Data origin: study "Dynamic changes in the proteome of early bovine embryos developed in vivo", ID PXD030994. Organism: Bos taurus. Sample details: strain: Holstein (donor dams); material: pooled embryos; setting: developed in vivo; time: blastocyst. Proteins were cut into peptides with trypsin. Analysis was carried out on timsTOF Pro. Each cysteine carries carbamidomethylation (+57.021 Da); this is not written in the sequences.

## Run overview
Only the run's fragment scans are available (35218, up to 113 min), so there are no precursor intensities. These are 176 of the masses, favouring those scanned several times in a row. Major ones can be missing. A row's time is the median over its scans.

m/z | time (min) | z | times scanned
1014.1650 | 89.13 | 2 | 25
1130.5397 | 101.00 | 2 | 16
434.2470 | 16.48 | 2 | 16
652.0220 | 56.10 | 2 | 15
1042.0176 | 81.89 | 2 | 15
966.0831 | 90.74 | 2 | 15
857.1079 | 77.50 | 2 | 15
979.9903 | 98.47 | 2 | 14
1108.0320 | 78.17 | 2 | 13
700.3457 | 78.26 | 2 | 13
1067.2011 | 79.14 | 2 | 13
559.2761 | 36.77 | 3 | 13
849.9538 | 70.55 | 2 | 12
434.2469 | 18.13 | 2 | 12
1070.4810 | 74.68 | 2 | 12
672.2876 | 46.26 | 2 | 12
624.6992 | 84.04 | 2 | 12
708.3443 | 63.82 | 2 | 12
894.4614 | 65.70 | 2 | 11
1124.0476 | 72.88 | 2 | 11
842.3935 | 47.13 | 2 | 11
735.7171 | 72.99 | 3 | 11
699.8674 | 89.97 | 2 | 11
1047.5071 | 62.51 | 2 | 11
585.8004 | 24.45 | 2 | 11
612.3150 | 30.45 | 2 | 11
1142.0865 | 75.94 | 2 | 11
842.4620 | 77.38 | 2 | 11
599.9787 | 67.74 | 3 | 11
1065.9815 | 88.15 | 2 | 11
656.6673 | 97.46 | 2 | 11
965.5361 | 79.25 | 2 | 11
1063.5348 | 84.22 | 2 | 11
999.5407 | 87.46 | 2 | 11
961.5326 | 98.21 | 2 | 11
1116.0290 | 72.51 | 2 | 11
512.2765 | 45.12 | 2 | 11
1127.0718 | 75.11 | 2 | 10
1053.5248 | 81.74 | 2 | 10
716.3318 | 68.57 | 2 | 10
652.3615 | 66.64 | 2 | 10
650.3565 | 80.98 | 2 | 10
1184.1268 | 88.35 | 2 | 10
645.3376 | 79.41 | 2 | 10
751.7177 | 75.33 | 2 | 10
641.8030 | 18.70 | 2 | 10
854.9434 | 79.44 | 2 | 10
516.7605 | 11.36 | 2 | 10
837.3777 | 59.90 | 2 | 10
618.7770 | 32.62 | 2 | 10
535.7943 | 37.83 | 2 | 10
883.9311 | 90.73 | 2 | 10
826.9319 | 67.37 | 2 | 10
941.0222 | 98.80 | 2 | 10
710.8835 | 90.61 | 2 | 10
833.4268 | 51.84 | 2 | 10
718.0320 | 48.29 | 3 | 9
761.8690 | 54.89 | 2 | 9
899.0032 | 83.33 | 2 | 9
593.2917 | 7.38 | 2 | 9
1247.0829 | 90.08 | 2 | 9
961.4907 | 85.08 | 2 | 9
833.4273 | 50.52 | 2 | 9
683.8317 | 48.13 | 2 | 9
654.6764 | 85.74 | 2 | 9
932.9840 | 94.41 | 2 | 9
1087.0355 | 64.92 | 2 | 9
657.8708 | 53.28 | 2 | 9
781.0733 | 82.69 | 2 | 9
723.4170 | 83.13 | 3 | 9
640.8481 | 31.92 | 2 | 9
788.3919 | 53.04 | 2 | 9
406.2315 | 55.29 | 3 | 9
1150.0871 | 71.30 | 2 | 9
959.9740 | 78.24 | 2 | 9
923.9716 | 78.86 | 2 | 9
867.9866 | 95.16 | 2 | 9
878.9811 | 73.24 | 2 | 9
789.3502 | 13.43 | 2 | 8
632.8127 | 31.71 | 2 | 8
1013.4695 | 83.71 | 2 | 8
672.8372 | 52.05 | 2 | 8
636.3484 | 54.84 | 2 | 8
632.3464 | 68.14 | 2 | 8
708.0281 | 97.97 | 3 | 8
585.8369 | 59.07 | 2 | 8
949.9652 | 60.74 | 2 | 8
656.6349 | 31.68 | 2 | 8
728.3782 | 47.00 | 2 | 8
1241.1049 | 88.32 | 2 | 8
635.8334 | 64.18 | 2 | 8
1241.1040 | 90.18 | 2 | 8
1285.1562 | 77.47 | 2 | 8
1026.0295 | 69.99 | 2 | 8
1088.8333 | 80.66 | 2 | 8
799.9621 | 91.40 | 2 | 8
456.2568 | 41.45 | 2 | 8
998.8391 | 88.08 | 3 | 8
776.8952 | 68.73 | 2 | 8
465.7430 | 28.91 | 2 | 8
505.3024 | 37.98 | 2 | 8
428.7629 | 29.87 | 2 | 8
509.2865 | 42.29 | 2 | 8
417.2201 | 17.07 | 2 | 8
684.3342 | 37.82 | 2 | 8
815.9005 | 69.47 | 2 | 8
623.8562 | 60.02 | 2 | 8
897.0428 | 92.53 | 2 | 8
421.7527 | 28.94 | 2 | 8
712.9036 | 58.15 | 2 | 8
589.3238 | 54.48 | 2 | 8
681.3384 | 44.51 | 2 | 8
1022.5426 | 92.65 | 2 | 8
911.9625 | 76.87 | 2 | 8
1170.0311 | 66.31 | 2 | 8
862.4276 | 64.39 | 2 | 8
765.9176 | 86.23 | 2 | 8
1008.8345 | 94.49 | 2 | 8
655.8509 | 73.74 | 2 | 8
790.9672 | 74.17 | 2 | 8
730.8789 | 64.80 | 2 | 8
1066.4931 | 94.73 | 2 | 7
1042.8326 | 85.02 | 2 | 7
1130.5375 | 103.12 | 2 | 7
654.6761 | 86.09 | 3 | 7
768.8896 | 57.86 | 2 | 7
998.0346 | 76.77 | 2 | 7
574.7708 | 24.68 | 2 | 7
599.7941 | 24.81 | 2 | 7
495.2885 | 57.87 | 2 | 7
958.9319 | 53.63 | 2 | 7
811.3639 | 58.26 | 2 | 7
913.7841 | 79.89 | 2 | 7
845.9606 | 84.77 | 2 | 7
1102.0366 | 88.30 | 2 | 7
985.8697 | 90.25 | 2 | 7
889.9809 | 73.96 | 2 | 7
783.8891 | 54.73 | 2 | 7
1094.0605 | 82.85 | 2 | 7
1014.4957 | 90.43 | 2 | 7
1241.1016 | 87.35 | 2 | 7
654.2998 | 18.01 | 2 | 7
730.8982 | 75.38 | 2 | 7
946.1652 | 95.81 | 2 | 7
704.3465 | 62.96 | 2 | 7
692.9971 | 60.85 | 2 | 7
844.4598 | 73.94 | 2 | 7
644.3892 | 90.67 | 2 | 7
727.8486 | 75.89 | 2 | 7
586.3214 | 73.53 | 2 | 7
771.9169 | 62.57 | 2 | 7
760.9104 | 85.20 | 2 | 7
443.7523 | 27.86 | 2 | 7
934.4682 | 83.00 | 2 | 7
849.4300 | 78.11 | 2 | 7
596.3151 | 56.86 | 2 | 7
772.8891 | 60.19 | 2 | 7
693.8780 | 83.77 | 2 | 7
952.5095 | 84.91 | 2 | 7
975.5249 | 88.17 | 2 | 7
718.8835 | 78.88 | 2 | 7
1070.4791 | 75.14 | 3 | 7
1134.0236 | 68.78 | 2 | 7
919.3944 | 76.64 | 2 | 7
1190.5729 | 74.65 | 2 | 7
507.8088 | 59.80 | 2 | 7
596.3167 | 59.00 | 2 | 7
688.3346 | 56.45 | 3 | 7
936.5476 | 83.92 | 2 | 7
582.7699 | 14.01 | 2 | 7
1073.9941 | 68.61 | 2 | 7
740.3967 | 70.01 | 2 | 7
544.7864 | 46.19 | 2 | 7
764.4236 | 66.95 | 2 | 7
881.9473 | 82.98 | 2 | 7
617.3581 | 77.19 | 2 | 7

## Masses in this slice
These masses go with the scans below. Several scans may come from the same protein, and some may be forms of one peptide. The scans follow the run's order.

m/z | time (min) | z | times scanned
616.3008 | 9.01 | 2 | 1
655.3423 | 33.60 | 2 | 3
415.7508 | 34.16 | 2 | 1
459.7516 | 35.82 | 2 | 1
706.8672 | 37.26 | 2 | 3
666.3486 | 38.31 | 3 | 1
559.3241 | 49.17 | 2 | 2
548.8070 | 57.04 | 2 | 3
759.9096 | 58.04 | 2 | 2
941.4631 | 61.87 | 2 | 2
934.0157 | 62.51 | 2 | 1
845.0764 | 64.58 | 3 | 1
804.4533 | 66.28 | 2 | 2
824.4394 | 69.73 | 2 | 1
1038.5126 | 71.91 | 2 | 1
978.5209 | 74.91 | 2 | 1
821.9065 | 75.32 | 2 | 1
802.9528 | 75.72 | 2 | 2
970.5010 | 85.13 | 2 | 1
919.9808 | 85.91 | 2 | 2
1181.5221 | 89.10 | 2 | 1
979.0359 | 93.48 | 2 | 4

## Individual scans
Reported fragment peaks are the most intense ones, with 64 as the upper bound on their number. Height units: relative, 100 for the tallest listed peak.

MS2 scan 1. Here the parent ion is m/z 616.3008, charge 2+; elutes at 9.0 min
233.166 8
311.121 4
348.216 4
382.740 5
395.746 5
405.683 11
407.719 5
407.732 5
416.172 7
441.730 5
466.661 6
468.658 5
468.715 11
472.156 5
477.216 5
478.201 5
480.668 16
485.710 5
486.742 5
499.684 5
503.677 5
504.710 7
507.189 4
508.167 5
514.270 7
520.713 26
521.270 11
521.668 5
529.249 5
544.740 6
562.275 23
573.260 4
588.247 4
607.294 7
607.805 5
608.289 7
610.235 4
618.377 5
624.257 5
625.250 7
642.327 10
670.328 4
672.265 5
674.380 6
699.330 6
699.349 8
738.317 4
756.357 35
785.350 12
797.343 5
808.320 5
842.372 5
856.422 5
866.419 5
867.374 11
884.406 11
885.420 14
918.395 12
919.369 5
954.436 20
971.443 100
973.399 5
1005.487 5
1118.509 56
Likeliest peptide: LFSQGHDVSNK (confidence 99%)
Protein: Afadin (AFDN, A0A3Q1M9W3)
Labelled peaks:
233.166 8 a2
311.121 4 ?
348.216 4 ?
382.740 5 ?
395.746 5 ?
405.683 11 ?
407.719 5 ?
407.732 5 ?
416.172 7 int. DVSN
441.730 5 ?
466.661 6 ?
468.658 5 ?
468.715 11 ?
472.156 5 ?
477.216 5 y9-18^2
478.201 5 ?
480.668 16 ?
485.710 5 ?
486.742 5 ?
499.684 5 ?
503.677 5 ?
504.710 7 ?
507.189 4 ?
508.167 5 ?
514.270 7 ?
520.713 26 ?
521.270 11 ?
521.668 5 ?
529.249 5 ?
544.740 6 ?
562.275 23 y5
573.260 4 ?
588.247 4 ?
607.294 7 parent-18^2
607.805 5 ?
608.289 7 ?
610.235 4 ?
618.377 5 ?
624.257 5 ?
625.250 7 ?
642.327 10 a6
670.328 4 b6
672.265 5 ?
674.380 6 ?
699.330 6 ?
699.349 8 y6
738.317 4 ?
756.357 35 y7
785.350 12 b7
797.343 5 ?
808.320 5 ?
842.372 5 ?
856.422 5 ?
866.419 5 b8-18
867.374 11 b8-17
884.406 11 y8
885.420 14 ?
918.395 12 ?
919.369 5 ?
954.436 20 b9-17
971.443 100 b9
973.399 5 ?
1005.487 5 ?
1118.509 56 y10

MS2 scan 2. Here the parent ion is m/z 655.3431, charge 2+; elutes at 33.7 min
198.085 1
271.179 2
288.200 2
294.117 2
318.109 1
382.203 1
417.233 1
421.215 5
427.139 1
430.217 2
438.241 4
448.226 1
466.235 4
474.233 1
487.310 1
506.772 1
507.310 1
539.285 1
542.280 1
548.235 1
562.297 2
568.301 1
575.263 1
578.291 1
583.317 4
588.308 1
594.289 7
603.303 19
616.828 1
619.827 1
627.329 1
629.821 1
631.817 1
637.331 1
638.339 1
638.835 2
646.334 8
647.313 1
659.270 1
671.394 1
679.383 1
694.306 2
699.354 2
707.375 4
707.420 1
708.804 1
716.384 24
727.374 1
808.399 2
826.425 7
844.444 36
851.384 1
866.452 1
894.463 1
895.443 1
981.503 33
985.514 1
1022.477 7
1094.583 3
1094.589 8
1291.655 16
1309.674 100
Likeliest peptide: GSALHQLGEELR (confidence 99%)
Protein: Epiplakin 1 (EPPK1, A0A3Q1LMV9)
Labelled peaks:
198.085 1 b3-18
271.179 2 y2-17
288.200 2 y2
294.117 2 ?
318.109 1 ?
382.203 1 ?
417.233 1 ?
421.215 5 ?
427.139 1 ?
430.217 2 ?
438.241 4 a5
448.226 1 b5-18
466.235 4 b5
474.233 1 ?
487.310 1 ?
506.772 1 ?
507.310 1 ?
539.285 1 y9-17^2
542.280 1 ?
548.235 1 ?
562.297 2 ?
568.301 1 ?
575.263 1 ?
578.291 1 ?
583.317 4 y10^2
588.308 1 ?
594.289 7 b6
603.303 19 y5
616.828 1 ?
619.827 1 ?
627.329 1 ?
629.821 1 ?
631.817 1 ?
637.331 1 ?
638.339 1 ?
638.835 2 ?
646.334 8 parent-18^2
647.313 1 ?
659.270 1 ?
671.394 1 ?
679.383 1 a7
694.306 2 ?
699.354 2 y6-17
707.375 4 b7
707.420 1 ?
708.804 1 ?
716.384 24 y6
727.374 1 ?
808.399 2 ?
826.425 7 y7-18
844.444 36 y7
851.384 1 ?
866.452 1 ?
894.463 1 ?
895.443 1 ?
981.503 33 y8
985.514 1 ?
1022.477 7 b10
1094.583 3 ?
1094.589 8 y9
1291.655 16 ?
1309.674 100 parent

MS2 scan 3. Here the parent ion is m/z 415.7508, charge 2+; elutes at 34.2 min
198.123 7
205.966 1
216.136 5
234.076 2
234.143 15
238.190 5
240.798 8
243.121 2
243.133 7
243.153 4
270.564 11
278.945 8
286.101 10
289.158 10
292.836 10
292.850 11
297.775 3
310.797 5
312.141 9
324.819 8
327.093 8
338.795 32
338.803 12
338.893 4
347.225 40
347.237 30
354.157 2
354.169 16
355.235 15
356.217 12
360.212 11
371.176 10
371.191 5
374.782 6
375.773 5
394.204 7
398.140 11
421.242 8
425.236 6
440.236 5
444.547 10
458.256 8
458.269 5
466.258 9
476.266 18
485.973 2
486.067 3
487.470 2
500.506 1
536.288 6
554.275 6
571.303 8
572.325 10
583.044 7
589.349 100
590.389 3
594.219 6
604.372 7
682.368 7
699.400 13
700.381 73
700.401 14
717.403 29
Likeliest peptide: LQLELSK (confidence 99%)
Protein: Prelamin-A/C (LMNA, A0AAA9SIS5)
Labelled peaks:
198.123 7 ?
205.966 1 ?
216.136 5 ?
234.076 2 ?
234.143 15 y2
238.190 5 ?
240.798 8 ?
243.121 2 ?
243.133 7 int. LE
243.153 4 ?
270.564 11 ?
278.945 8 ?
286.101 10 ?
289.158 10 ?
292.836 10 ?
292.850 11 ?
297.775 3 ?
310.797 5 ?
312.141 9 ?
324.819 8 ?
327.093 8 ?
338.795 32 ?
338.803 12 ?
338.893 4 ?
347.225 40 y3
347.237 30 ?
354.157 2 ?
354.169 16 ?
355.235 15 ?
356.217 12 int. LEL
360.212 11 ?
371.176 10 ?
371.191 5 int. QLE
374.782 6 ?
375.773 5 ?
394.204 7 ?
398.140 11 ?
421.242 8 ?
425.236 6 ?
440.236 5 ?
444.547 10 ?
458.256 8 y4-18
458.269 5 ?
466.258 9 b4-18
476.266 18 y4
485.973 2 ?
486.067 3 ?
487.470 2 ?
500.506 1 ?
536.288 6 ?
554.275 6 ?
571.303 8 ?
572.325 10 y5-17
583.044 7 ?
589.349 100 y5
590.389 3 ?
594.219 6 ?
604.372 7 ?
682.368 7 ?
699.400 13 y6-18
700.381 73 y6-17
700.401 14 ?
717.403 29 y6

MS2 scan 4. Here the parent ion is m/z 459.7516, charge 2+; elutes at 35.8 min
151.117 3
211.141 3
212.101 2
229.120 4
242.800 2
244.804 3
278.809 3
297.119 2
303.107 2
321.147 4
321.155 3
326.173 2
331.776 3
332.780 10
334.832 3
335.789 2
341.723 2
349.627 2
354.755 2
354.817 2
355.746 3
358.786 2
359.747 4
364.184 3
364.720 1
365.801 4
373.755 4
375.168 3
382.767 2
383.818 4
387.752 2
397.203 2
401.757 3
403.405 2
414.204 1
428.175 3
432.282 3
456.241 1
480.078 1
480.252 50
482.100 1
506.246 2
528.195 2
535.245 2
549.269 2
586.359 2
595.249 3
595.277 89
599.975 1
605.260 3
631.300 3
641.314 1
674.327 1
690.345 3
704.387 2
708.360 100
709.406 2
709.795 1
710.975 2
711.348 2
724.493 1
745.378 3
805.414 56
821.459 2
Likeliest peptide: LPLDAAYR (confidence 95%)
Protein: Epiplakin 1 (EPPK1, A0A3Q1LMV9)
Labelled peaks:
151.117 3 ?
211.141 3 b2
212.101 2 ?
229.120 4 ?
242.800 2 ?
244.804 3 ?
278.809 3 ?
297.119 2 ?
303.107 2 ?
321.147 4 ?
321.155 3 y2-17
326.173 2 ?
331.776 3 ?
332.780 10 ?
334.832 3 ?
335.789 2 ?
341.723 2 ?
349.627 2 ?
354.755 2 ?
354.817 2 ?
355.746 3 ?
358.786 2 ?
359.747 4 ?
364.184 3 ?
364.720 1 ?
365.801 4 ?
373.755 4 ?
375.168 3 ?
382.767 2 ?
383.818 4 ?
387.752 2 ?
397.203 2 int. PLDA
401.757 3 ?
403.405 2 ?
414.204 1 ?
428.175 3 ?
432.282 3 ?
456.241 1 ?
480.078 1 ?
480.252 50 y4
482.100 1 ?
506.246 2 ?
528.195 2 ?
535.245 2 ?
549.269 2 ?
586.359 2 ?
595.249 3 ?
595.277 89 y5
599.975 1 ?
605.260 3 ?
631.300 3 int. PLDAAY
641.314 1 ?
674.327 1 ?
690.345 3 y6-18
704.387 2 ?
708.360 100 y6
709.406 2 ?
709.795 1 ?
710.975 2 ?
711.348 2 ?
724.493 1 ?
745.378 3 ?
805.414 56 y7
821.459 2 ?

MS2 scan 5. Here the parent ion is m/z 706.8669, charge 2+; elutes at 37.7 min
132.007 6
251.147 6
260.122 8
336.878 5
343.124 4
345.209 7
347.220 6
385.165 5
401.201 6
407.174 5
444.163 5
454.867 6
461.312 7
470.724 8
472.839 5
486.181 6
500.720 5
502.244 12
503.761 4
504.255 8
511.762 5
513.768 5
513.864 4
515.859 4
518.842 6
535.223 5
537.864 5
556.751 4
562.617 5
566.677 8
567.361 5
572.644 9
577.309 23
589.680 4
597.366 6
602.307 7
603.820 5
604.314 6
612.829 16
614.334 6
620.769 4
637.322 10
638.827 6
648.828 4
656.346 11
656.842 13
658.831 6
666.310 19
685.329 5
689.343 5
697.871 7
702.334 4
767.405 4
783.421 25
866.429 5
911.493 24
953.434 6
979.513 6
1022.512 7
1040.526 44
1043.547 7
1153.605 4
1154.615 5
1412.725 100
Likeliest peptide: TSALEQADHLSIK (confidence 99%)
Protein: Golgin A4 (GOLGA4, A0A3Q1N365)
Labelled peaks:
132.007 6 ?
251.147 6 ?
260.122 8 b3
336.878 5 ?
343.124 4 ?
345.209 7 ?
347.220 6 y3
385.165 5 ?
401.201 6 int. SALE
407.174 5 ?
444.163 5 ?
454.867 6 ?
461.312 7 ?
470.724 8 ?
472.839 5 ?
486.181 6 ?
500.720 5 ?
502.244 12 b5
503.761 4 ?
504.255 8 ?
511.762 5 y9-18^2
513.768 5 ?
513.864 4 ?
515.859 4 ?
518.842 6 ?
535.223 5 ?
537.864 5 ?
556.751 4 ?
562.617 5 ?
566.677 8 ?
567.361 5 ?
572.644 9 ?
577.309 23 y10^2
589.680 4 ?
597.366 6 y5
602.307 7 ?
603.820 5 y11-18^2
604.314 6 y11-17^2
612.829 16 y11^2
614.334 6 ?
620.769 4 ?
637.322 10 ?
638.827 6 ?
648.828 4 ?
656.346 11 y12^2
656.842 13 y12^2 isotope
658.831 6 ?
666.310 19 ?
685.329 5 ?
689.343 5 ?
697.871 7 parent-18^2
702.334 4 ?
767.405 4 ?
783.421 25 y7
866.429 5 ?
911.493 24 y8
953.434 6 b9
979.513 6 ?
1022.512 7 y9-18
1040.526 44 y9
1043.547 7 ?
1153.605 4 y10
1154.615 5 y10 isotope
1412.725 100 parent

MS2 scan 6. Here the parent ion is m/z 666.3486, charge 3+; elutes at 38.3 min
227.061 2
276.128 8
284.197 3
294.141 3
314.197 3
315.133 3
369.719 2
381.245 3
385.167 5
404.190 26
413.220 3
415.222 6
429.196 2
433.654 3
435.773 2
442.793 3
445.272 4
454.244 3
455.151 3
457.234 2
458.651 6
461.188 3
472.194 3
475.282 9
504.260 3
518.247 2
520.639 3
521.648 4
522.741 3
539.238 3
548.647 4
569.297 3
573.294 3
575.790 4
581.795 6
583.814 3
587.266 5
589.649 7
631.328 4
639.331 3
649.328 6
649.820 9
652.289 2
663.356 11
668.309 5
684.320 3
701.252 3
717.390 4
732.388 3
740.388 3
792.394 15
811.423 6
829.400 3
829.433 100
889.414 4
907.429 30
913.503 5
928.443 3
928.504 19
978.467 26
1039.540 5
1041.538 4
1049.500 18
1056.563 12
Likeliest peptide: unidentified

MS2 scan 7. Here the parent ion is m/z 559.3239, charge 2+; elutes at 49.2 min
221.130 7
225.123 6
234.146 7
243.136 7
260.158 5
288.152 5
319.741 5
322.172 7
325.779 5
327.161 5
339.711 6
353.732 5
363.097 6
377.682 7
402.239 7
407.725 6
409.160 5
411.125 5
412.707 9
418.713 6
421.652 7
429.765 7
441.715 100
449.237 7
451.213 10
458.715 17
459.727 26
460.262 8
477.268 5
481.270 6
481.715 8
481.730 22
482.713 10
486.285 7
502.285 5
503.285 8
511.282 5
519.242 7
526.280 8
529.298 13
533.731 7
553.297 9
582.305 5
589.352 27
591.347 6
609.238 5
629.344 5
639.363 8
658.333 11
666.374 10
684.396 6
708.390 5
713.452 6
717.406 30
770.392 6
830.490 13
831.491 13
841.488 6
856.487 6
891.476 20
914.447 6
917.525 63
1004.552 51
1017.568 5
Compared with scan 3, the neutral mass is about 287.15 Da heavier. Recurring here: that scan's y2, y5 and y6.
Likeliest peptide: LSSLQLELSK (confidence 99%)
Protein: a variant or close relative of Prelamin-A/C (LMNA, A0AAA9SIS5)
Labelled peaks:
221.130 7 ?
225.123 6 ?
234.146 7 y2
243.136 7 ?
260.158 5 a3
288.152 5 b3
319.741 5 ?
322.172 7 ?
325.779 5 ?
327.161 5 ?
339.711 6 ?
353.732 5 ?
363.097 6 ?
377.682 7 ?
402.239 7 ?
407.725 6 ?
409.160 5 ?
411.125 5 ?
412.707 9 ?
418.713 6 ?
421.652 7 ?
429.765 7 ?
441.715 100 ?
449.237 7 ?
451.213 10 ?
458.715 17 ?
459.727 26 ?
460.262 8 ?
477.268 5 ?
481.270 6 ?
481.715 8 ?
481.730 22 ?
482.713 10 ?
486.285 7 ?
502.285 5 ?
503.285 8 ?
511.282 5 b5-18
519.242 7 ?
526.280 8 ?
529.298 13 b5
533.731 7 ?
553.297 9 ?
582.305 5 ?
589.352 27 y5
591.347 6 ?
609.238 5 ?
629.344 5 ?
639.363 8 ?
658.333 11 ?
666.374 10 ?
684.396 6 ?
708.390 5 ?
713.452 6 ?
717.406 30 y6
770.392 6 ?
830.490 13 y7
831.491 13 y7 isotope
841.488 6 ?
856.487 6 ?
891.476 20 ?
914.447 6 ?
917.525 63 y8
1004.552 51 y9
1017.568 5 ?

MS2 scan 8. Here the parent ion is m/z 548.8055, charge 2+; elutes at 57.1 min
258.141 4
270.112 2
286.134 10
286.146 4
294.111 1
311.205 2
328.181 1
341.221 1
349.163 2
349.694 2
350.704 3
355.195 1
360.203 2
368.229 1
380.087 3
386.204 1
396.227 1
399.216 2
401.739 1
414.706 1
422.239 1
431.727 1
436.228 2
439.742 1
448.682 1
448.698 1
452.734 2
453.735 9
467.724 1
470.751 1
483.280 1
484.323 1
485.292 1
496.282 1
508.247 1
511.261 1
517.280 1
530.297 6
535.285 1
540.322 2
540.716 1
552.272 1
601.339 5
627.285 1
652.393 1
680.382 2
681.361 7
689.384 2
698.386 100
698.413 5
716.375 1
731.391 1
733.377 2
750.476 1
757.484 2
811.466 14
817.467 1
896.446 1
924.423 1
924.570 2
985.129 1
Likeliest peptide: DGLLPAGLGQR (confidence 99%)
Protein: Epiplakin 1 (EPPK1, A0A3Q1LMV9)
Labelled peaks:
258.141 4 a3
270.112 2 ?
286.134 10 b3
286.146 4 y2-17
294.111 1 ?
311.205 2 ?
328.181 1 ?
341.221 1 ?
349.163 2 ?
349.694 2 y7^2
350.704 3 ?
355.195 1 ?
360.203 2 y3
368.229 1 ?
380.087 3 ?
386.204 1 ?
396.227 1 ?
399.216 2 b4
401.739 1 ?
414.706 1 ?
422.239 1 ?
431.727 1 ?
436.228 2 ?
439.742 1 ?
448.682 1 ?
448.698 1 ?
452.734 2 ?
453.735 9 ?
467.724 1 ?
470.751 1 ?
483.280 1 ?
484.323 1 ?
485.292 1 ?
496.282 1 b5
508.247 1 ?
511.261 1 ?
517.280 1 ?
530.297 6 y5
535.285 1 ?
540.322 2 ?
540.716 1 ?
552.272 1 ?
601.339 5 y6
627.285 1 ?
652.393 1 ?
680.382 2 ?
681.361 7 y7-17
689.384 2 ?
698.386 100 y7
698.413 5 ?
716.375 1 ?
731.391 1 ?
733.377 2 ?
750.476 1 ?
757.484 2 ?
811.466 14 y8
817.467 1 ?
896.446 1 ?
924.423 1 ?
924.570 2 y9
985.129 1 ?

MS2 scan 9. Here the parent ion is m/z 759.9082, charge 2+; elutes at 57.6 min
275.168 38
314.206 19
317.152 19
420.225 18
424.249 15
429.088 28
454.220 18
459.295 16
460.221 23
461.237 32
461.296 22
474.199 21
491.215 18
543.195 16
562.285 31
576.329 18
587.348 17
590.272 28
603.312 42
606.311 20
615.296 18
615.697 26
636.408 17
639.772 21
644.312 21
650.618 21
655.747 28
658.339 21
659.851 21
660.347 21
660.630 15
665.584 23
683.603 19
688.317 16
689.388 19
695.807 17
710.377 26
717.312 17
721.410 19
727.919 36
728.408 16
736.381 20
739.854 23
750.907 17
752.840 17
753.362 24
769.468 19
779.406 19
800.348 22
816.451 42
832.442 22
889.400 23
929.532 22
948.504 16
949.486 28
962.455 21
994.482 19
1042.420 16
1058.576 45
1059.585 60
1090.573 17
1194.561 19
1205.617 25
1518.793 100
Likeliest peptide: VTIM(+15.99)ELQTQLAQK (confidence 99%)
Protein: Golgin A4 (GOLGA4, A0A3Q1N365)
Labelled peaks:
275.168 38 y2
314.206 19 b3
317.152 19 ?
420.225 18 ?
424.249 15 ?
429.088 28 ?
454.220 18 ?
459.295 16 y4
460.221 23 ?
461.237 32 b4
461.296 22 ?
474.199 21 ?
491.215 18 int. TIM(+15.99)E
543.195 16 ?
562.285 31 a5
576.329 18 ?
587.348 17 y5
590.272 28 b5
603.312 42 y10^2
606.311 20 ?
615.296 18 ?
615.697 26 ?
636.408 17 ?
639.772 21 ?
644.312 21 ?
650.618 21 ?
655.747 28 ?
658.339 21 ?
659.851 21 y11^2
660.347 21 y11^2 isotope
660.630 15 ?
665.584 23 ?
683.603 19 ?
688.317 16 ?
689.388 19 ?
695.807 17 ?
710.377 26 y12^2
717.312 17 ?
721.410 19 ?
727.919 36 ?
728.408 16 ?
736.381 20 ?
739.854 23 ?
750.907 17 parent-18^2
752.840 17 ?
753.362 24 ?
769.468 19 ?
779.406 19 ?
800.348 22 ?
816.451 42 y7
832.442 22 ?
889.400 23 ?
929.532 22 y8
948.504 16 ?
949.486 28 ?
962.455 21 ?
994.482 19 ?
1042.420 16 ?
1058.576 45 y9
1059.585 60 ?
1090.573 17 ?
1194.561 19 ?
1205.617 25 y10
1518.793 100 ?

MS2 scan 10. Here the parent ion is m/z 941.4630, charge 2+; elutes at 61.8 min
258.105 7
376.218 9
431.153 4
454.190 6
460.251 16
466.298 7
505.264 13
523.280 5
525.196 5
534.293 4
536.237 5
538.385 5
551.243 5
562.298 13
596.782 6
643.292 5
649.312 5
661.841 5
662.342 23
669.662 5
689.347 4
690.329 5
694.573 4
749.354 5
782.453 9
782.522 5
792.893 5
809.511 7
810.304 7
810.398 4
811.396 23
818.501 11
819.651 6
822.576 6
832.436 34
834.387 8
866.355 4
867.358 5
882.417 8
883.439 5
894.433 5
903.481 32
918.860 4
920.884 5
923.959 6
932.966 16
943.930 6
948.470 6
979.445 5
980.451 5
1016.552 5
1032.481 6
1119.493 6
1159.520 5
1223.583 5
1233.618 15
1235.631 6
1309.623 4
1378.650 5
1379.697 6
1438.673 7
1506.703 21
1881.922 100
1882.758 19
Likeliest peptide: VYLEGSGCIAGLTTPSTR (confidence 99%)
Protein: Epiplakin 1 (EPPK1, A0A3Q1LMV9)
Labelled peaks:
258.105 7 ?
376.218 9 b3
431.153 4 ?
454.190 6 ?
460.251 16 y4
466.298 7 ?
505.264 13 b4
523.280 5 ?
525.196 5 ?
534.293 4 ?
536.237 5 ?
538.385 5 ?
551.243 5 ?
562.298 13 ?
596.782 6 ?
643.292 5 ?
649.312 5 b6
661.841 5 ?
662.342 23 y6
669.662 5 ?
689.347 4 y14^2
690.329 5 ?
694.573 4 ?
749.354 5 ?
782.453 9 ?
782.522 5 ?
792.893 5 ?
809.511 7 ?
810.304 7 ?
810.398 4 y16^2
811.396 23 ?
818.501 11 ?
819.651 6 ?
822.576 6 ?
832.436 34 y8
834.387 8 ?
866.355 4 b8
867.358 5 ?
882.417 8 ?
883.439 5 ?
894.433 5 ?
903.481 32 y9
918.860 4 ?
920.884 5 ?
923.959 6 ?
932.966 16 parent-17^2
943.930 6 ?
948.470 6 ?
979.445 5 b9
980.451 5 b9 isotope
1016.552 5 y10
1032.481 6 b10-18
1119.493 6 ?
1159.520 5 ?
1223.583 5 ?
1233.618 15 y12
1235.631 6 ?
1309.623 4 ?
1378.650 5 ?
1379.697 6 ?
1438.673 7 ?
1506.703 21 y15
1881.922 100 parent
1882.758 19 ?

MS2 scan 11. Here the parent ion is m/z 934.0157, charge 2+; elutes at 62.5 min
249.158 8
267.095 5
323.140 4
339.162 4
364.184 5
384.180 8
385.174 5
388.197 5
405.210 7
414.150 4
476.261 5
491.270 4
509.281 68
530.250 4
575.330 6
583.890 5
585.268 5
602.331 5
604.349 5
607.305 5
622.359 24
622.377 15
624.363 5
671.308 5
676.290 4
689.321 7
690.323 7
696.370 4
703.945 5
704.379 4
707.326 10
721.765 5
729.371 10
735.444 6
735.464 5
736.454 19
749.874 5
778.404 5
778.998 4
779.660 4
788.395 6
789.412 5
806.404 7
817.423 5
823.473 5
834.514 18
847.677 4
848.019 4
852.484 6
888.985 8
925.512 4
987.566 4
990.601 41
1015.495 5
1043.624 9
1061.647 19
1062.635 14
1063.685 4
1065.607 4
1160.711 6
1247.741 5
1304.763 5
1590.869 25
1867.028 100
Likeliest peptide: YLQGTGSVAGVVLLPAGHK (confidence 99%)
Protein: Epiplakin 1 (EPPK1, A0A3Q1LMV9)
Labelled peaks:
249.158 8 a2
267.095 5 ?
323.140 4 ?
339.162 4 ?
364.184 5 ?
384.180 8 ?
385.174 5 ?
388.197 5 ?
405.210 7 b3
414.150 4 ?
476.261 5 ?
491.270 4 ?
509.281 68 y5
530.250 4 ?
575.330 6 ?
583.890 5 ?
585.268 5 ?
602.331 5 ?
604.349 5 ?
607.305 5 ?
622.359 24 y6
622.377 15 ?
624.363 5 y13^2
671.308 5 ?
676.290 4 ?
689.321 7 b7-18
690.323 7 ?
696.370 4 ?
703.945 5 ?
704.379 4 ?
707.326 10 b7
721.765 5 ?
729.371 10 ?
735.444 6 y7
735.464 5 ?
736.454 19 ?
749.874 5 ?
778.404 5 a8
778.998 4 ?
779.660 4 ?
788.395 6 b8-18
789.412 5 ?
806.404 7 b8
817.423 5 ?
823.473 5 ?
834.514 18 y8
847.677 4 ?
848.019 4 ?
852.484 6 y18^2
888.985 8 ?
925.512 4 parent-17^2
987.566 4 ?
990.601 41 y10
1015.495 5 b11-18
1043.624 9 ?
1061.647 19 y11
1062.635 14 ?
1063.685 4 ?
1065.607 4 ?
1160.711 6 y12
1247.741 5 y13
1304.763 5 y14
1590.869 25 y17
1867.028 100 parent

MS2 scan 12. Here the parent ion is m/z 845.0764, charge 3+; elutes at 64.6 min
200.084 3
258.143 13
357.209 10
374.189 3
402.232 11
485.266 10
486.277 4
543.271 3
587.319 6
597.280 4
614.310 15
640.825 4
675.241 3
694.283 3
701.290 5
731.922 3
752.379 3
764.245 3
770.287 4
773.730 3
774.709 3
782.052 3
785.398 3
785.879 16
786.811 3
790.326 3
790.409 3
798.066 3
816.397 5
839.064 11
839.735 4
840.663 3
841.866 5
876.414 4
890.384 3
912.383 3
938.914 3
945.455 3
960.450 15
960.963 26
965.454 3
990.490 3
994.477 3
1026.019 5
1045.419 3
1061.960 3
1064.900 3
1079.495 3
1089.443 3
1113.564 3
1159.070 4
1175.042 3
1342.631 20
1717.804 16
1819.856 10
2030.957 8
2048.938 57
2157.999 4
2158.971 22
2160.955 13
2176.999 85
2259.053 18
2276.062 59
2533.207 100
Likeliest peptide: SGIVQETTFDLGGDVHSGM(+15.99)ALPASK (confidence 90%)
Protein: Afadin (AFDN, A0A3Q1M9W3)
Labelled peaks:
200.084 3 ?
258.143 13 b3
357.209 10 b4
374.189 3 ?
402.232 11 y4
485.266 10 b5
486.277 4 ?
543.271 3 ?
587.319 6 ?
597.280 4 b6-17
614.310 15 b6
640.825 4 ?
675.241 3 ?
694.283 3 ?
701.290 5 ?
731.922 3 ?
752.379 3 ?
764.245 3 ?
770.287 4 ?
773.730 3 ?
774.709 3 ?
782.052 3 ?
785.398 3 ?
785.879 16 y16^2
786.811 3 ?
790.326 3 ?
790.409 3 y8
798.066 3 ?
816.397 5 b8
839.064 11 parent-18^3
839.735 4 ?
840.663 3 ?
841.866 5 ?
876.414 4 ?
890.384 3 ?
912.383 3 ?
938.914 3 ?
945.455 3 b9-18
960.450 15 y19^2
960.963 26 ?
965.454 3 ?
990.490 3 ?
994.477 3 ?
1026.019 5 ?
1045.419 3 ?
1061.960 3 ?
1064.900 3 ?
1079.495 3 ?
1089.443 3 ?
1113.564 3 y11
1159.070 4 ?
1175.042 3 ?
1342.631 20 y14
1717.804 16 y17
1819.856 10 ?
2030.957 8 y20-18
2048.938 57 y20
2157.999 4 ?
2158.971 22 y21-18
2160.955 13 ?
2176.999 85 y21
2259.053 18 y22-17
2276.062 59 y22
2533.207 100 parent

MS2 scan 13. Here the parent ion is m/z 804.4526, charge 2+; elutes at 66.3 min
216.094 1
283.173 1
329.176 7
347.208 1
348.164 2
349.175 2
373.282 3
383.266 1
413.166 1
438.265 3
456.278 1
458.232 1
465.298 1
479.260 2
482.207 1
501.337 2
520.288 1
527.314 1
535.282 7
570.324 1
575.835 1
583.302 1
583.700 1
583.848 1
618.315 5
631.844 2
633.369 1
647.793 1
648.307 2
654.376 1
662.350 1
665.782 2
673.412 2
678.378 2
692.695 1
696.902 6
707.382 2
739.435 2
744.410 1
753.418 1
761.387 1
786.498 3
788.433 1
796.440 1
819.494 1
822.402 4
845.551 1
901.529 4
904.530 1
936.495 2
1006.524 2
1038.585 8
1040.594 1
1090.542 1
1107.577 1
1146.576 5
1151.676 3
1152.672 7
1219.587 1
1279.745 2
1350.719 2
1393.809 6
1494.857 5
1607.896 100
Likeliest peptide: NTLQLHDLATGALLK (confidence 99%)
Protein: Prolyl endopeptidase (PREP, A0A3Q1MW92)
Labelled peaks:
216.094 1 b2
283.173 1 ?
329.176 7 b3
347.208 1 ?
348.164 2 ?
349.175 2 ?
373.282 3 y3
383.266 1 ?
413.166 1 ?
438.265 3 ?
456.278 1 int. TLQL
458.232 1 ?
465.298 1 ?
479.260 2 int. LHDL
482.207 1 ?
501.337 2 y5
520.288 1 ?
527.314 1 ?
535.282 7 ?
570.324 1 b5
575.835 1 ?
583.302 1 ?
583.700 1 ?
583.848 1 ?
618.315 5 b12^2
631.844 2 y12-17^2
633.369 1 ?
647.793 1 ?
648.307 2 ?
654.376 1 ?
662.350 1 ?
665.782 2 ?
673.412 2 y7
678.378 2 ?
692.695 1 ?
696.902 6 y13^2
707.382 2 b6
739.435 2 ?
744.410 1 ?
753.418 1 ?
761.387 1 ?
786.498 3 y8
788.433 1 ?
796.440 1 ?
819.494 1 ?
822.402 4 b7
845.551 1 ?
901.529 4 y9
904.530 1 ?
936.495 2 ?
1006.524 2 b9
1038.585 8 y10
1040.594 1 ?
1090.542 1 b10-17
1107.577 1 b10
1146.576 5 b11-18
1151.676 3 y11
1152.672 7 ?
1219.587 1 ?
1279.745 2 y12
1350.719 2 ?
1393.809 6 ?
1494.857 5 ?
1607.896 100 parent

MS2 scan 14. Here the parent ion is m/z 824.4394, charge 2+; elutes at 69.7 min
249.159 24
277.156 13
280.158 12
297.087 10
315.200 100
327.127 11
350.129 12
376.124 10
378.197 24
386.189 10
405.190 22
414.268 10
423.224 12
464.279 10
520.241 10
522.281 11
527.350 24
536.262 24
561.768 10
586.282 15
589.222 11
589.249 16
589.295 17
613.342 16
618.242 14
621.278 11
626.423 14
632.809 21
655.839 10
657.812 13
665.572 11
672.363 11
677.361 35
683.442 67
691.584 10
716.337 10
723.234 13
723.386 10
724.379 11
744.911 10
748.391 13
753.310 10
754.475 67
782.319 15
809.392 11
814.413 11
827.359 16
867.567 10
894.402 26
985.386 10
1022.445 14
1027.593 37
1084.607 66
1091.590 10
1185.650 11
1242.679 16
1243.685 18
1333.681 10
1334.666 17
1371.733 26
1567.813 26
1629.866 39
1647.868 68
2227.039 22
Likeliest peptide: YLEGTGCIAGVLVPAK (confidence 99%)
Protein: Epiplakin 1 (EPPK1, A0A3Q1LMV9)
Labelled peaks:
249.159 24 a2
277.156 13 b2
280.158 12 ?
297.087 10 ?
315.200 100 y3
327.127 11 ?
350.129 12 ?
376.124 10 int. GTGC
378.197 24 a3
386.189 10 ?
405.190 22 ?
414.268 10 y4
423.224 12 ?
464.279 10 ?
520.241 10 ?
522.281 11 ?
527.350 24 y5
536.262 24 ?
561.768 10 ?
586.282 15 ?
589.222 11 ?
589.249 16 ?
589.295 17 ?
613.342 16 y13-17^2
618.242 14 ?
621.278 11 b6
626.423 14 y6
632.809 21 ?
655.839 10 ?
657.812 13 ?
665.572 11 ?
672.363 11 ?
677.361 35 y14-18^2
683.442 67 y7
691.584 10 ?
716.337 10 ?
723.234 13 ?
723.386 10 ?
724.379 11 ?
744.911 10 ?
748.391 13 ?
753.310 10 ?
754.475 67 y8
782.319 15 ?
809.392 11 ?
814.413 11 ?
827.359 16 ?
867.567 10 y9
894.402 26 b8
985.386 10 ?
1022.445 14 b10
1027.593 37 y10
1084.607 66 y11
1091.590 10 ?
1185.650 11 y12
1242.679 16 y13
1243.685 18 y13 isotope
1333.681 10 b13
1334.666 17 ?
1371.733 26 y14
1567.813 26 ?
1629.866 39 ?
1647.868 68 parent
2227.039 22 ?

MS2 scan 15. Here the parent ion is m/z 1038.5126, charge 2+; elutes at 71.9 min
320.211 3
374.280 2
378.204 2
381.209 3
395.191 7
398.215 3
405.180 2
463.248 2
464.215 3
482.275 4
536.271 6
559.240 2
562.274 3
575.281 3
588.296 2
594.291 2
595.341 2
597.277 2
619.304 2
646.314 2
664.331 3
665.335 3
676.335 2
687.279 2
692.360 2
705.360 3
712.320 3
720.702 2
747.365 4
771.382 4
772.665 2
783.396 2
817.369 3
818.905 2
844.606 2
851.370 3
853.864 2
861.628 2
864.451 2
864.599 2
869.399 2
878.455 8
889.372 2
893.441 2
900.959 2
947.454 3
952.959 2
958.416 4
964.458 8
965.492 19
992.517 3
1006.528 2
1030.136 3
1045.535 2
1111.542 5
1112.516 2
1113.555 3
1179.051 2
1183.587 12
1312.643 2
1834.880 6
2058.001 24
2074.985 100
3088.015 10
Likeliest peptide: TASYLQTQAFSPDALYTAK (confidence 90%)
Protein: Afadin (AFDN, A0A3Q1M9W3)
Labelled peaks:
320.211 3 ?
374.280 2 ?
378.204 2 int. LYT
381.209 3 ?
395.191 7 ?
398.215 3 ?
405.180 2 b4-18
463.248 2 ?
464.215 3 ?
482.275 4 ?
536.271 6 b5
559.240 2 ?
562.274 3 ?
575.281 3 ?
588.296 2 ?
594.291 2 ?
595.341 2 y5
597.277 2 ?
619.304 2 ?
646.314 2 b6-18
664.331 3 b6
665.335 3 ?
676.335 2 ?
687.279 2 ?
692.360 2 ?
705.360 3 ?
712.320 3 ?
720.702 2 ?
747.365 4 b7-18
771.382 4 ?
772.665 2 ?
783.396 2 ?
817.369 3 ?
818.905 2 y15-17^2
844.606 2 ?
851.370 3 ?
853.864 2 ?
861.628 2 ?
864.451 2 ?
864.599 2 ?
869.399 2 ?
878.455 8 y8
889.372 2 ?
893.441 2 b8
900.959 2 ?
947.454 3 b9-17
952.959 2 ?
958.416 4 ?
964.458 8 b9
965.492 19 y9
992.517 3 ?
1006.528 2 ?
1030.136 3 ?
1045.535 2 ?
1111.542 5 b10
1112.516 2 ?
1113.555 3 ?
1179.051 2 ?
1183.587 12 y11
1312.643 2 ?
1834.880 6 ?
2058.001 24 ?
2074.985 100 ?
3088.015 10 ?

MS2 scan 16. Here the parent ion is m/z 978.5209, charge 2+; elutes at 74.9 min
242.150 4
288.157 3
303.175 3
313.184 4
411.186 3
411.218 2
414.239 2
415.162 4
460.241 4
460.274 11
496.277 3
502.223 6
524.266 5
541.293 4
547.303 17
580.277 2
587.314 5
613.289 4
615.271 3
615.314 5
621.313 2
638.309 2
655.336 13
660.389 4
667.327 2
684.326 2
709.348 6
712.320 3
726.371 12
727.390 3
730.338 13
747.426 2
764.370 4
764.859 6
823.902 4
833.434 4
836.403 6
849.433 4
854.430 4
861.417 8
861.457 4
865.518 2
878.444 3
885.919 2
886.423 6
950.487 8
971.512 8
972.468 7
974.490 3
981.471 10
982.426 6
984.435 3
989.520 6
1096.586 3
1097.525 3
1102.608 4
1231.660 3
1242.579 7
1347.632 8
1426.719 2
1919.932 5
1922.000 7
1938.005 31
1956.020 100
Likeliest peptide: QLADLNAQLQNSISLAEK (confidence 99%)
Protein: Golgin A4 (GOLGA4, A0A3Q1N365)
Labelled peaks:
242.150 4 b2
288.157 3 ?
303.175 3 ?
313.184 4 b3
411.186 3 b4-17
411.218 2 ?
414.239 2 ?
415.162 4 ?
460.241 4 ?
460.274 11 y4
496.277 3 ?
502.223 6 ?
524.266 5 b5-17
541.293 4 b5
547.303 17 y5
580.277 2 ?
587.314 5 ?
613.289 4 ?
615.271 3 ?
615.314 5 ?
621.313 2 ?
638.309 2 b6-17
655.336 13 b6
660.389 4 y6
667.327 2 ?
684.326 2 ?
709.348 6 b7-17
712.320 3 ?
726.371 12 b7
727.390 3 ?
730.338 13 ?
747.426 2 y7
764.370 4 ?
764.859 6 ?
823.902 4 ?
833.434 4 ?
836.403 6 ?
849.433 4 y16-17^2
854.430 4 b8
861.417 8 ?
861.457 4 y8
865.518 2 ?
878.444 3 ?
885.919 2 ?
886.423 6 ?
950.487 8 b9-17
971.512 8 y9-18
972.468 7 ?
974.490 3 ?
981.471 10 ?
982.426 6 ?
984.435 3 ?
989.520 6 y9
1096.586 3 ?
1097.525 3 ?
1102.608 4 y10
1231.660 3 ?
1242.579 7 ?
1347.632 8 ?
1426.719 2 ?
1919.932 5 ?
1922.000 7 ?
1938.005 31 ?
1956.020 100 parent

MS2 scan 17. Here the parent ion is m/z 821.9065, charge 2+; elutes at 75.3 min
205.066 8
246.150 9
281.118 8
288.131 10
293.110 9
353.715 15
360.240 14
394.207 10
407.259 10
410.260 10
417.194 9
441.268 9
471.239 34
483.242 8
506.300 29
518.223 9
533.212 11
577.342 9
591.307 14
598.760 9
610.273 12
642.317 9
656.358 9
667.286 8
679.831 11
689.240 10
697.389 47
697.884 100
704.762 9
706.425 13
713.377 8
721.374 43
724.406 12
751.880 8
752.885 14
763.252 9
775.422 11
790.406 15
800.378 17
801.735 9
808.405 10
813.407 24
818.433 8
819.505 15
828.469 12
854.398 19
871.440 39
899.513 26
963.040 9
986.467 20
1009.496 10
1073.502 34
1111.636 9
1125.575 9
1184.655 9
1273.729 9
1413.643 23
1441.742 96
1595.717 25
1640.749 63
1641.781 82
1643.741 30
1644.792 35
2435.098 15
Likeliest peptide: VIEEVSDM(+15.99)FAFIAR (confidence 99%)
Protein: Prolyl endopeptidase (PREP, A0A3Q1MW92)
Labelled peaks:
205.066 8 ?
246.150 9 y2
281.118 8 ?
288.131 10 ?
293.110 9 ?
353.715 15 ?
360.240 14 ?
394.207 10 ?
407.259 10 ?
410.260 10 ?
417.194 9 ?
441.268 9 ?
471.239 34 b4
483.242 8 ?
506.300 29 y4
518.223 9 ?
533.212 11 ?
577.342 9 y5
591.307 14 ?
598.760 9 ?
610.273 12 ?
642.317 9 ?
656.358 9 ?
667.286 8 ?
679.831 11 ?
689.240 10 ?
697.389 47 ?
697.884 100 ?
704.762 9 ?
706.425 13 ?
713.377 8 ?
721.374 43 ?
724.406 12 y6
751.880 8 ?
752.885 14 ?
763.252 9 ?
775.422 11 ?
790.406 15 ?
800.378 17 ?
801.735 9 ?
808.405 10 ?
813.407 24 ?
818.433 8 ?
819.505 15 ?
828.469 12 ?
854.398 19 ?
871.440 39 y7
899.513 26 ?
963.040 9 ?
986.467 20 y8
1009.496 10 y9-64
1073.502 34 y9
1111.636 9 ?
1125.575 9 ?
1184.655 9 ?
1273.729 9 ?
1413.643 23 y12-17
1441.742 96 ?
1595.717 25 ?
1640.749 63 ?
1641.781 82 ?
1643.741 30 ?
1644.792 35 ?
2435.098 15 ?

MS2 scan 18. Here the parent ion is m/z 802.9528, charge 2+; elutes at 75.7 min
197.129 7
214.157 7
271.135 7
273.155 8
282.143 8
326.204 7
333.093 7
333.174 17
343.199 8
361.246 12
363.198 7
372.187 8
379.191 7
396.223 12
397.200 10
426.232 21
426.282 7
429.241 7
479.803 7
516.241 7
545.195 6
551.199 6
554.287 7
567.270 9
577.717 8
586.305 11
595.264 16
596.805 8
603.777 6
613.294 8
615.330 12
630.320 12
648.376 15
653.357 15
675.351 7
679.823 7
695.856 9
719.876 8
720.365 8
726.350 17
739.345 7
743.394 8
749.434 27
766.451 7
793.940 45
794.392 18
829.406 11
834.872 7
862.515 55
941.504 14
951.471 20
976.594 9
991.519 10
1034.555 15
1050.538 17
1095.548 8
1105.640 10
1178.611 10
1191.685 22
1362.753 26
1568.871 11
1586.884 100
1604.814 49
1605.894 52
Likeliest peptide: QITASELLTSSIITK (confidence 90%)
Protein: Epiplakin 1 (EPPK1, A0A3Q1LMV9)
Labelled peaks:
197.129 7 ?
214.157 7 a2
271.135 7 ?
273.155 8 ?
282.143 8 ?
326.204 7 ?
333.093 7 ?
333.174 17 ?
343.199 8 b3
361.246 12 y3
363.198 7 ?
372.187 8 ?
379.191 7 ?
396.223 12 b4-18
397.200 10 ?
426.232 21 ?
426.282 7 ?
429.241 7 ?
479.803 7 ?
516.241 7 ?
545.195 6 ?
551.199 6 ?
554.287 7 ?
567.270 9 ?
577.717 8 ?
586.305 11 ?
595.264 16 ?
596.805 8 ?
603.777 6 ?
613.294 8 ?
615.330 12 ?
630.320 12 ?
648.376 15 ?
653.357 15 ?
675.351 7 ?
679.823 7 ?
695.856 9 ?
719.876 8 ?
720.365 8 ?
726.350 17 ?
739.345 7 ?
743.394 8 b7
749.434 27 y7
766.451 7 ?
793.940 45 ?
794.392 18 ?
829.406 11 ?
834.872 7 ?
862.515 55 y8
941.504 14 ?
951.471 20 ?
976.594 9 ?
991.519 10 ?
1034.555 15 ?
1050.538 17 ?
1095.548 8 ?
1105.640 10 ?
1178.611 10 ?
1191.685 22 y11
1362.753 26 ?
1568.871 11 ?
1586.884 100 ?
1604.814 49 ?
1605.894 52 ?

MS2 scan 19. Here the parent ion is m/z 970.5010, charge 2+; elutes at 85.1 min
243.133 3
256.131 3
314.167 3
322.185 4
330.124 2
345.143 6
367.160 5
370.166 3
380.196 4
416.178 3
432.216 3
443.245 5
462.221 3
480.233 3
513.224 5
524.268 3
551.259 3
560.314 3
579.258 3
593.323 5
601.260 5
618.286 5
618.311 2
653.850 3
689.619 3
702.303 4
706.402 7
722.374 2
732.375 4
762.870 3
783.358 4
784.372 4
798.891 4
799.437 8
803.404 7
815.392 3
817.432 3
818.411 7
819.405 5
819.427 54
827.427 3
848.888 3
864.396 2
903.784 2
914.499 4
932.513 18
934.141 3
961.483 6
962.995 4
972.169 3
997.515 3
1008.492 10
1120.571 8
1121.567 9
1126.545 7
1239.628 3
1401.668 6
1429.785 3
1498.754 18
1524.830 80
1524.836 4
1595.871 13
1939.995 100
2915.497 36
Likeliest peptide: TQDAPGPDLILPASIEFR (confidence 90%)
Protein: Afadin (AFDN, A0A3Q1M9W3)
Labelled peaks:
243.133 3 ?
256.131 3 ?
314.167 3 ?
322.185 4 y2
330.124 2 ?
345.143 6 b3
367.160 5 int. PGPD
370.166 3 ?
380.196 4 ?
416.178 3 b4
432.216 3 ?
443.245 5 ?
462.221 3 ?
480.233 3 ?
513.224 5 b5
524.268 3 ?
551.259 3 ?
560.314 3 ?
579.258 3 ?
593.323 5 int. PGPDLI
601.260 5 ?
618.286 5 ?
618.311 2 ?
653.850 3 ?
689.619 3 ?
702.303 4 ?
706.402 7 ?
722.374 2 y6
732.375 4 ?
762.870 3 ?
783.358 4 ?
784.372 4 ?
798.891 4 ?
799.437 8 ?
803.404 7 ?
815.392 3 ?
817.432 3 ?
818.411 7 ?
819.405 5 ?
819.427 54 y7
827.427 3 ?
848.888 3 ?
864.396 2 ?
903.784 2 ?
914.499 4 y8-18
932.513 18 y8
934.141 3 ?
961.483 6 parent-18^2
962.995 4 ?
972.169 3 ?
997.515 3 ?
1008.492 10 b10
1120.571 8 ?
1121.567 9 b11
1126.545 7 ?
1239.628 3 ?
1401.668 6 ?
1429.785 3 ?
1498.754 18 ?
1524.830 80 ?
1524.836 4 y14
1595.871 13 y15
1939.995 100 parent
2915.497 36 ?
Another precursor seems to contribute: ITIDPENNLISIWNNGK, 2+, precursor 971.00. Ions: y4 at 432.216, b4 at 443.245, y7 at 818.411, y13 at 1498.754

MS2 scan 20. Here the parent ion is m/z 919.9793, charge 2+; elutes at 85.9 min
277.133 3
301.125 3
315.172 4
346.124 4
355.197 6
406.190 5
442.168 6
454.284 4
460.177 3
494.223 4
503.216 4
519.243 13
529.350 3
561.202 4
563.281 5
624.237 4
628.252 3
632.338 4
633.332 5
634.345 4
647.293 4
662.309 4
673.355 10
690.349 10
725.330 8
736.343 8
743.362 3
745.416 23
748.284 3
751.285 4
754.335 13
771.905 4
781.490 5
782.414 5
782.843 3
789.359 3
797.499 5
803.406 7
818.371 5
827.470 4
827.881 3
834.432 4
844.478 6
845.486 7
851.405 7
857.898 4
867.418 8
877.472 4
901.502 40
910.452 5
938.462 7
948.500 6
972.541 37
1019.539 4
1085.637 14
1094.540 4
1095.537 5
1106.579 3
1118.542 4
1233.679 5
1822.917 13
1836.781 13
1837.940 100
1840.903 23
Likeliest peptide: YLEGGSFIAGVLIQDTR (confidence 99%)
Protein: Epiplakin 1 (EPPK1, A0A3Q1LMV9)
Labelled peaks:
277.133 3 ?
301.125 3 ?
315.172 4 ?
346.124 4 ?
355.197 6 ?
406.190 5 b3
442.168 6 ?
454.284 4 ?
460.177 3 ?
494.223 4 ?
503.216 4 ?
519.243 13 y4
529.350 3 ?
561.202 4 ?
563.281 5 ?
624.237 4 ?
628.252 3 ?
632.338 4 y5
633.332 5 ?
634.345 4 ?
647.293 4 ?
662.309 4 ?
673.355 10 ?
690.349 10 ?
725.330 8 ?
736.343 8 b7-18
743.362 3 ?
745.416 23 y6
748.284 3 ?
751.285 4 ?
754.335 13 b7
771.905 4 ?
781.490 5 ?
782.414 5 ?
782.843 3 ?
789.359 3 ?
797.499 5 ?
803.406 7 ?
818.371 5 ?
827.470 4 y7-17
827.881 3 ?
834.432 4 ?
844.478 6 y7
845.486 7 ?
851.405 7 ?
857.898 4 ?
867.418 8 b8
877.472 4 ?
901.502 40 y8
910.452 5 ?
938.462 7 b9
948.500 6 ?
972.541 37 y9
1019.539 4 ?
1085.637 14 y10
1094.540 4 b11
1095.537 5 b11 isotope
1106.579 3 ?
1118.542 4 ?
1233.679 5 ?
1822.917 13 ?
1836.781 13 ?
1837.940 100 ?
1840.903 23 ?

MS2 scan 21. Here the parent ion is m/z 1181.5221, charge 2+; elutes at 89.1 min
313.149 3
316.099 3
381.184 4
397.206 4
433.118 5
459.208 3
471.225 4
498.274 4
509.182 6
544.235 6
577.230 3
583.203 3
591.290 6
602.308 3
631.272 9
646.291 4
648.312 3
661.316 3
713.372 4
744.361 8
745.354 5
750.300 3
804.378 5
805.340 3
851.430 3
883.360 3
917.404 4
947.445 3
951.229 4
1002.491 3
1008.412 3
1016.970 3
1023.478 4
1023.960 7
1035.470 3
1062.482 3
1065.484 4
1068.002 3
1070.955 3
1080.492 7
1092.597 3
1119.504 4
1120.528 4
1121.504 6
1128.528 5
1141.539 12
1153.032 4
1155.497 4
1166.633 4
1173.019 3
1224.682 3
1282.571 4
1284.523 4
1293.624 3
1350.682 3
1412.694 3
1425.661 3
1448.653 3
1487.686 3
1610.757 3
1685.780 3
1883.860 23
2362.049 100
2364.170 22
Likeliest peptide: AEDYPIDLYYLM(+15.99)DLSYSM(+15.99)K (confidence 90%)
Protein: Integrin beta-1 (ITGB1, P53712)
Labelled peaks:
313.149 3 ?
316.099 3 ?
381.184 4 y3
397.206 4 ?
433.118 5 ?
459.208 3 ?
471.225 4 ?
498.274 4 ?
509.182 6 ?
544.235 6 y4
577.230 3 ?
583.203 3 ?
591.290 6 ?
602.308 3 ?
631.272 9 y5
646.291 4 ?
648.312 3 ?
661.316 3 ?
713.372 4 ?
744.361 8 y6
745.354 5 ?
750.300 3 ?
804.378 5 ?
805.340 3 ?
851.430 3 ?
883.360 3 ?
917.404 4 ?
947.445 3 ?
951.229 4 ?
1002.491 3 ?
1008.412 3 ?
1016.970 3 ?
1023.478 4 ?
1023.960 7 y16^2
1035.470 3 ?
1062.482 3 b9-18
1065.484 4 ?
1068.002 3 ?
1070.955 3 ?
1080.492 7 b9
1092.597 3 ?
1119.504 4 y9
1120.528 4 ?
1121.504 6 ?
1128.528 5 ?
1141.539 12 ?
1153.032 4 ?
1155.497 4 ?
1166.633 4 ?
1173.019 3 parent-17^2
1224.682 3 ?
1282.571 4 y10
1284.523 4 ?
1293.624 3 ?
1350.682 3 ?
1412.694 3 ?
1425.661 3 ?
1448.653 3 ?
1487.686 3 ?
1610.757 3 ?
1685.780 3 ?
1883.860 23 y15
2362.049 100 parent
2364.170 22 ?

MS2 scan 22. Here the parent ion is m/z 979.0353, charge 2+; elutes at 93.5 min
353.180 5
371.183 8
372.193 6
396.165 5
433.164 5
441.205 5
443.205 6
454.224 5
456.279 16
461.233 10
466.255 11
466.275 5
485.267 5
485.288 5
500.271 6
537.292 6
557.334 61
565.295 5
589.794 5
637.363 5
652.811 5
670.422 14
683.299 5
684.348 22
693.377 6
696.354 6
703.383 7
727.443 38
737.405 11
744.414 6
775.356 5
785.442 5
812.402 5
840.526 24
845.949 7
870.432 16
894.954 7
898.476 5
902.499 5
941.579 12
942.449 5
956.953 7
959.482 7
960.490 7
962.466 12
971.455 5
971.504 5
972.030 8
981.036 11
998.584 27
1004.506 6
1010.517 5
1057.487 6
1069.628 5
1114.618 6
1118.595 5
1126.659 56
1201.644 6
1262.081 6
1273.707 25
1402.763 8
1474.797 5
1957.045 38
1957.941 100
Likeliest peptide: EQLLAEFGAGTLGLPALTR (confidence 99%)
Protein: Epiplakin 1 (EPPK1, A0A3Q1LMV9)
Labelled peaks:
353.180 5 b3-18
371.183 8 ?
372.193 6 ?
396.165 5 ?
433.164 5 ?
441.205 5 ?
443.205 6 ?
454.224 5 ?
456.279 16 ?
461.233 10 int. LAEF
466.255 11 ?
466.275 5 ?
485.267 5 ?
485.288 5 ?
500.271 6 ?
537.292 6 ?
557.334 61 y5
565.295 5 ?
589.794 5 ?
637.363 5 y13^2
652.811 5 ?
670.422 14 y6
683.299 5 ?
684.348 22 b6
693.377 6 y14-17^2
696.354 6 ?
703.383 7 ?
727.443 38 y7
737.405 11 y15^2
744.414 6 ?
775.356 5 ?
785.442 5 y16-17^2
812.402 5 ?
840.526 24 y8
845.949 7 ?
870.432 16 b8-18
894.954 7 ?
898.476 5 ?
902.499 5 ?
941.579 12 y9
942.449 5 b9-17
956.953 7 ?
959.482 7 b9
960.490 7 b9 isotope
962.466 12 ?
971.455 5 ?
971.504 5 ?
972.030 8 ?
981.036 11 ?
998.584 27 y10
1004.506 6 ?
1010.517 5 ?
1057.487 6 ?
1069.628 5 y11
1114.618 6 ?
1118.595 5 ?
1126.659 56 y12
1201.644 6 ?
1262.081 6 ?
1273.707 25 y13
1402.763 8 y14
1474.797 5 ?
1957.045 38 ?
1957.941 100 ?

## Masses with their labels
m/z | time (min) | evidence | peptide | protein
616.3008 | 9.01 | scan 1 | LFSQGHDVSNK | AFDN
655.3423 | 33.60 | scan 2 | GSALHQLGEELR | EPPK1
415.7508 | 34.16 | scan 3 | LQLELSK | LMNA
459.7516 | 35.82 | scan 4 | LPLDAAYR | EPPK1
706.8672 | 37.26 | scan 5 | TSALEQADHLSIK | GOLGA4
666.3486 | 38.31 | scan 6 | no label | -
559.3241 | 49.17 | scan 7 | LSSLQLELSK | a variant or close relative of LMNA
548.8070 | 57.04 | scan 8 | DGLLPAGLGQR | EPPK1
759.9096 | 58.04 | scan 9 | VTIM(+15.99)ELQTQLAQK | GOLGA4
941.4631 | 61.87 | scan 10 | VYLEGSGCIAGLTTPSTR | EPPK1
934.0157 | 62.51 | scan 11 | YLQGTGSVAGVVLLPAGHK | EPPK1
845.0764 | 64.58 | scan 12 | SGIVQETTFDLGGDVHSGM(+15.99)ALPASK | AFDN
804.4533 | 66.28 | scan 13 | NTLQLHDLATGALLK | PREP
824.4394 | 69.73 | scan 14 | YLEGTGCIAGVLVPAK | EPPK1
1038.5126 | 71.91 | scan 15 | TASYLQTQAFSPDALYTAK | AFDN
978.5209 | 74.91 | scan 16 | QLADLNAQLQNSISLAEK | GOLGA4
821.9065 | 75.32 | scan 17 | VIEEVSDM(+15.99)FAFIAR | PREP
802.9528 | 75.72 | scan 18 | QITASELLTSSIITK | EPPK1
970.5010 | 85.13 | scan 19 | TQDAPGPDLILPASIEFR | AFDN
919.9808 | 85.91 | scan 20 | YLEGGSFIAGVLIQDTR | EPPK1
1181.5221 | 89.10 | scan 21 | AEDYPIDLYYLM(+15.99)DLSYSM(+15.99)K | ITGB1
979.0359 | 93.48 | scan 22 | EQLLAEFGAGTLGLPALTR | EPPK1

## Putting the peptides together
- Scans 1, 12, 15 and 19: 4 peptides of Afadin (AFDN, A0A3Q1M9W3). These scans cover residues 512-536, 577-594, 1666-1684 and 1809-1819 of its 1836 residues.
- Scans 2, 4, 8, 10, 11, 14, 18, 20 and 22: 9 peptides of Epiplakin 1 (EPPK1, A0A3Q1LMV9). These scans cover residues 279-297, 1267-1277, 1565-1581, 1889-1906, 2023-2030, 2178-2192, 2217-2232, 2419-2430 and 2544-2562 of its 3449 residues.
- Scans 3 and 7: 2 peptides of Prelamin-A/C (LMNA, A0AAA9SIS5) or of its close relatives.
- Scans 5, 9 and 16: 3 peptides of Golgin A4 (GOLGA4, A0A3Q1N365). These scans cover residues 1423-1440, 1477-1489 and 2152-2164 of its 2359 residues.
- Scans 13 and 17: 2 peptides of Prolyl endopeptidase (PREP, A0A3Q1MW92). These scans cover residues 380-394 and 710-723 of its 731 residues.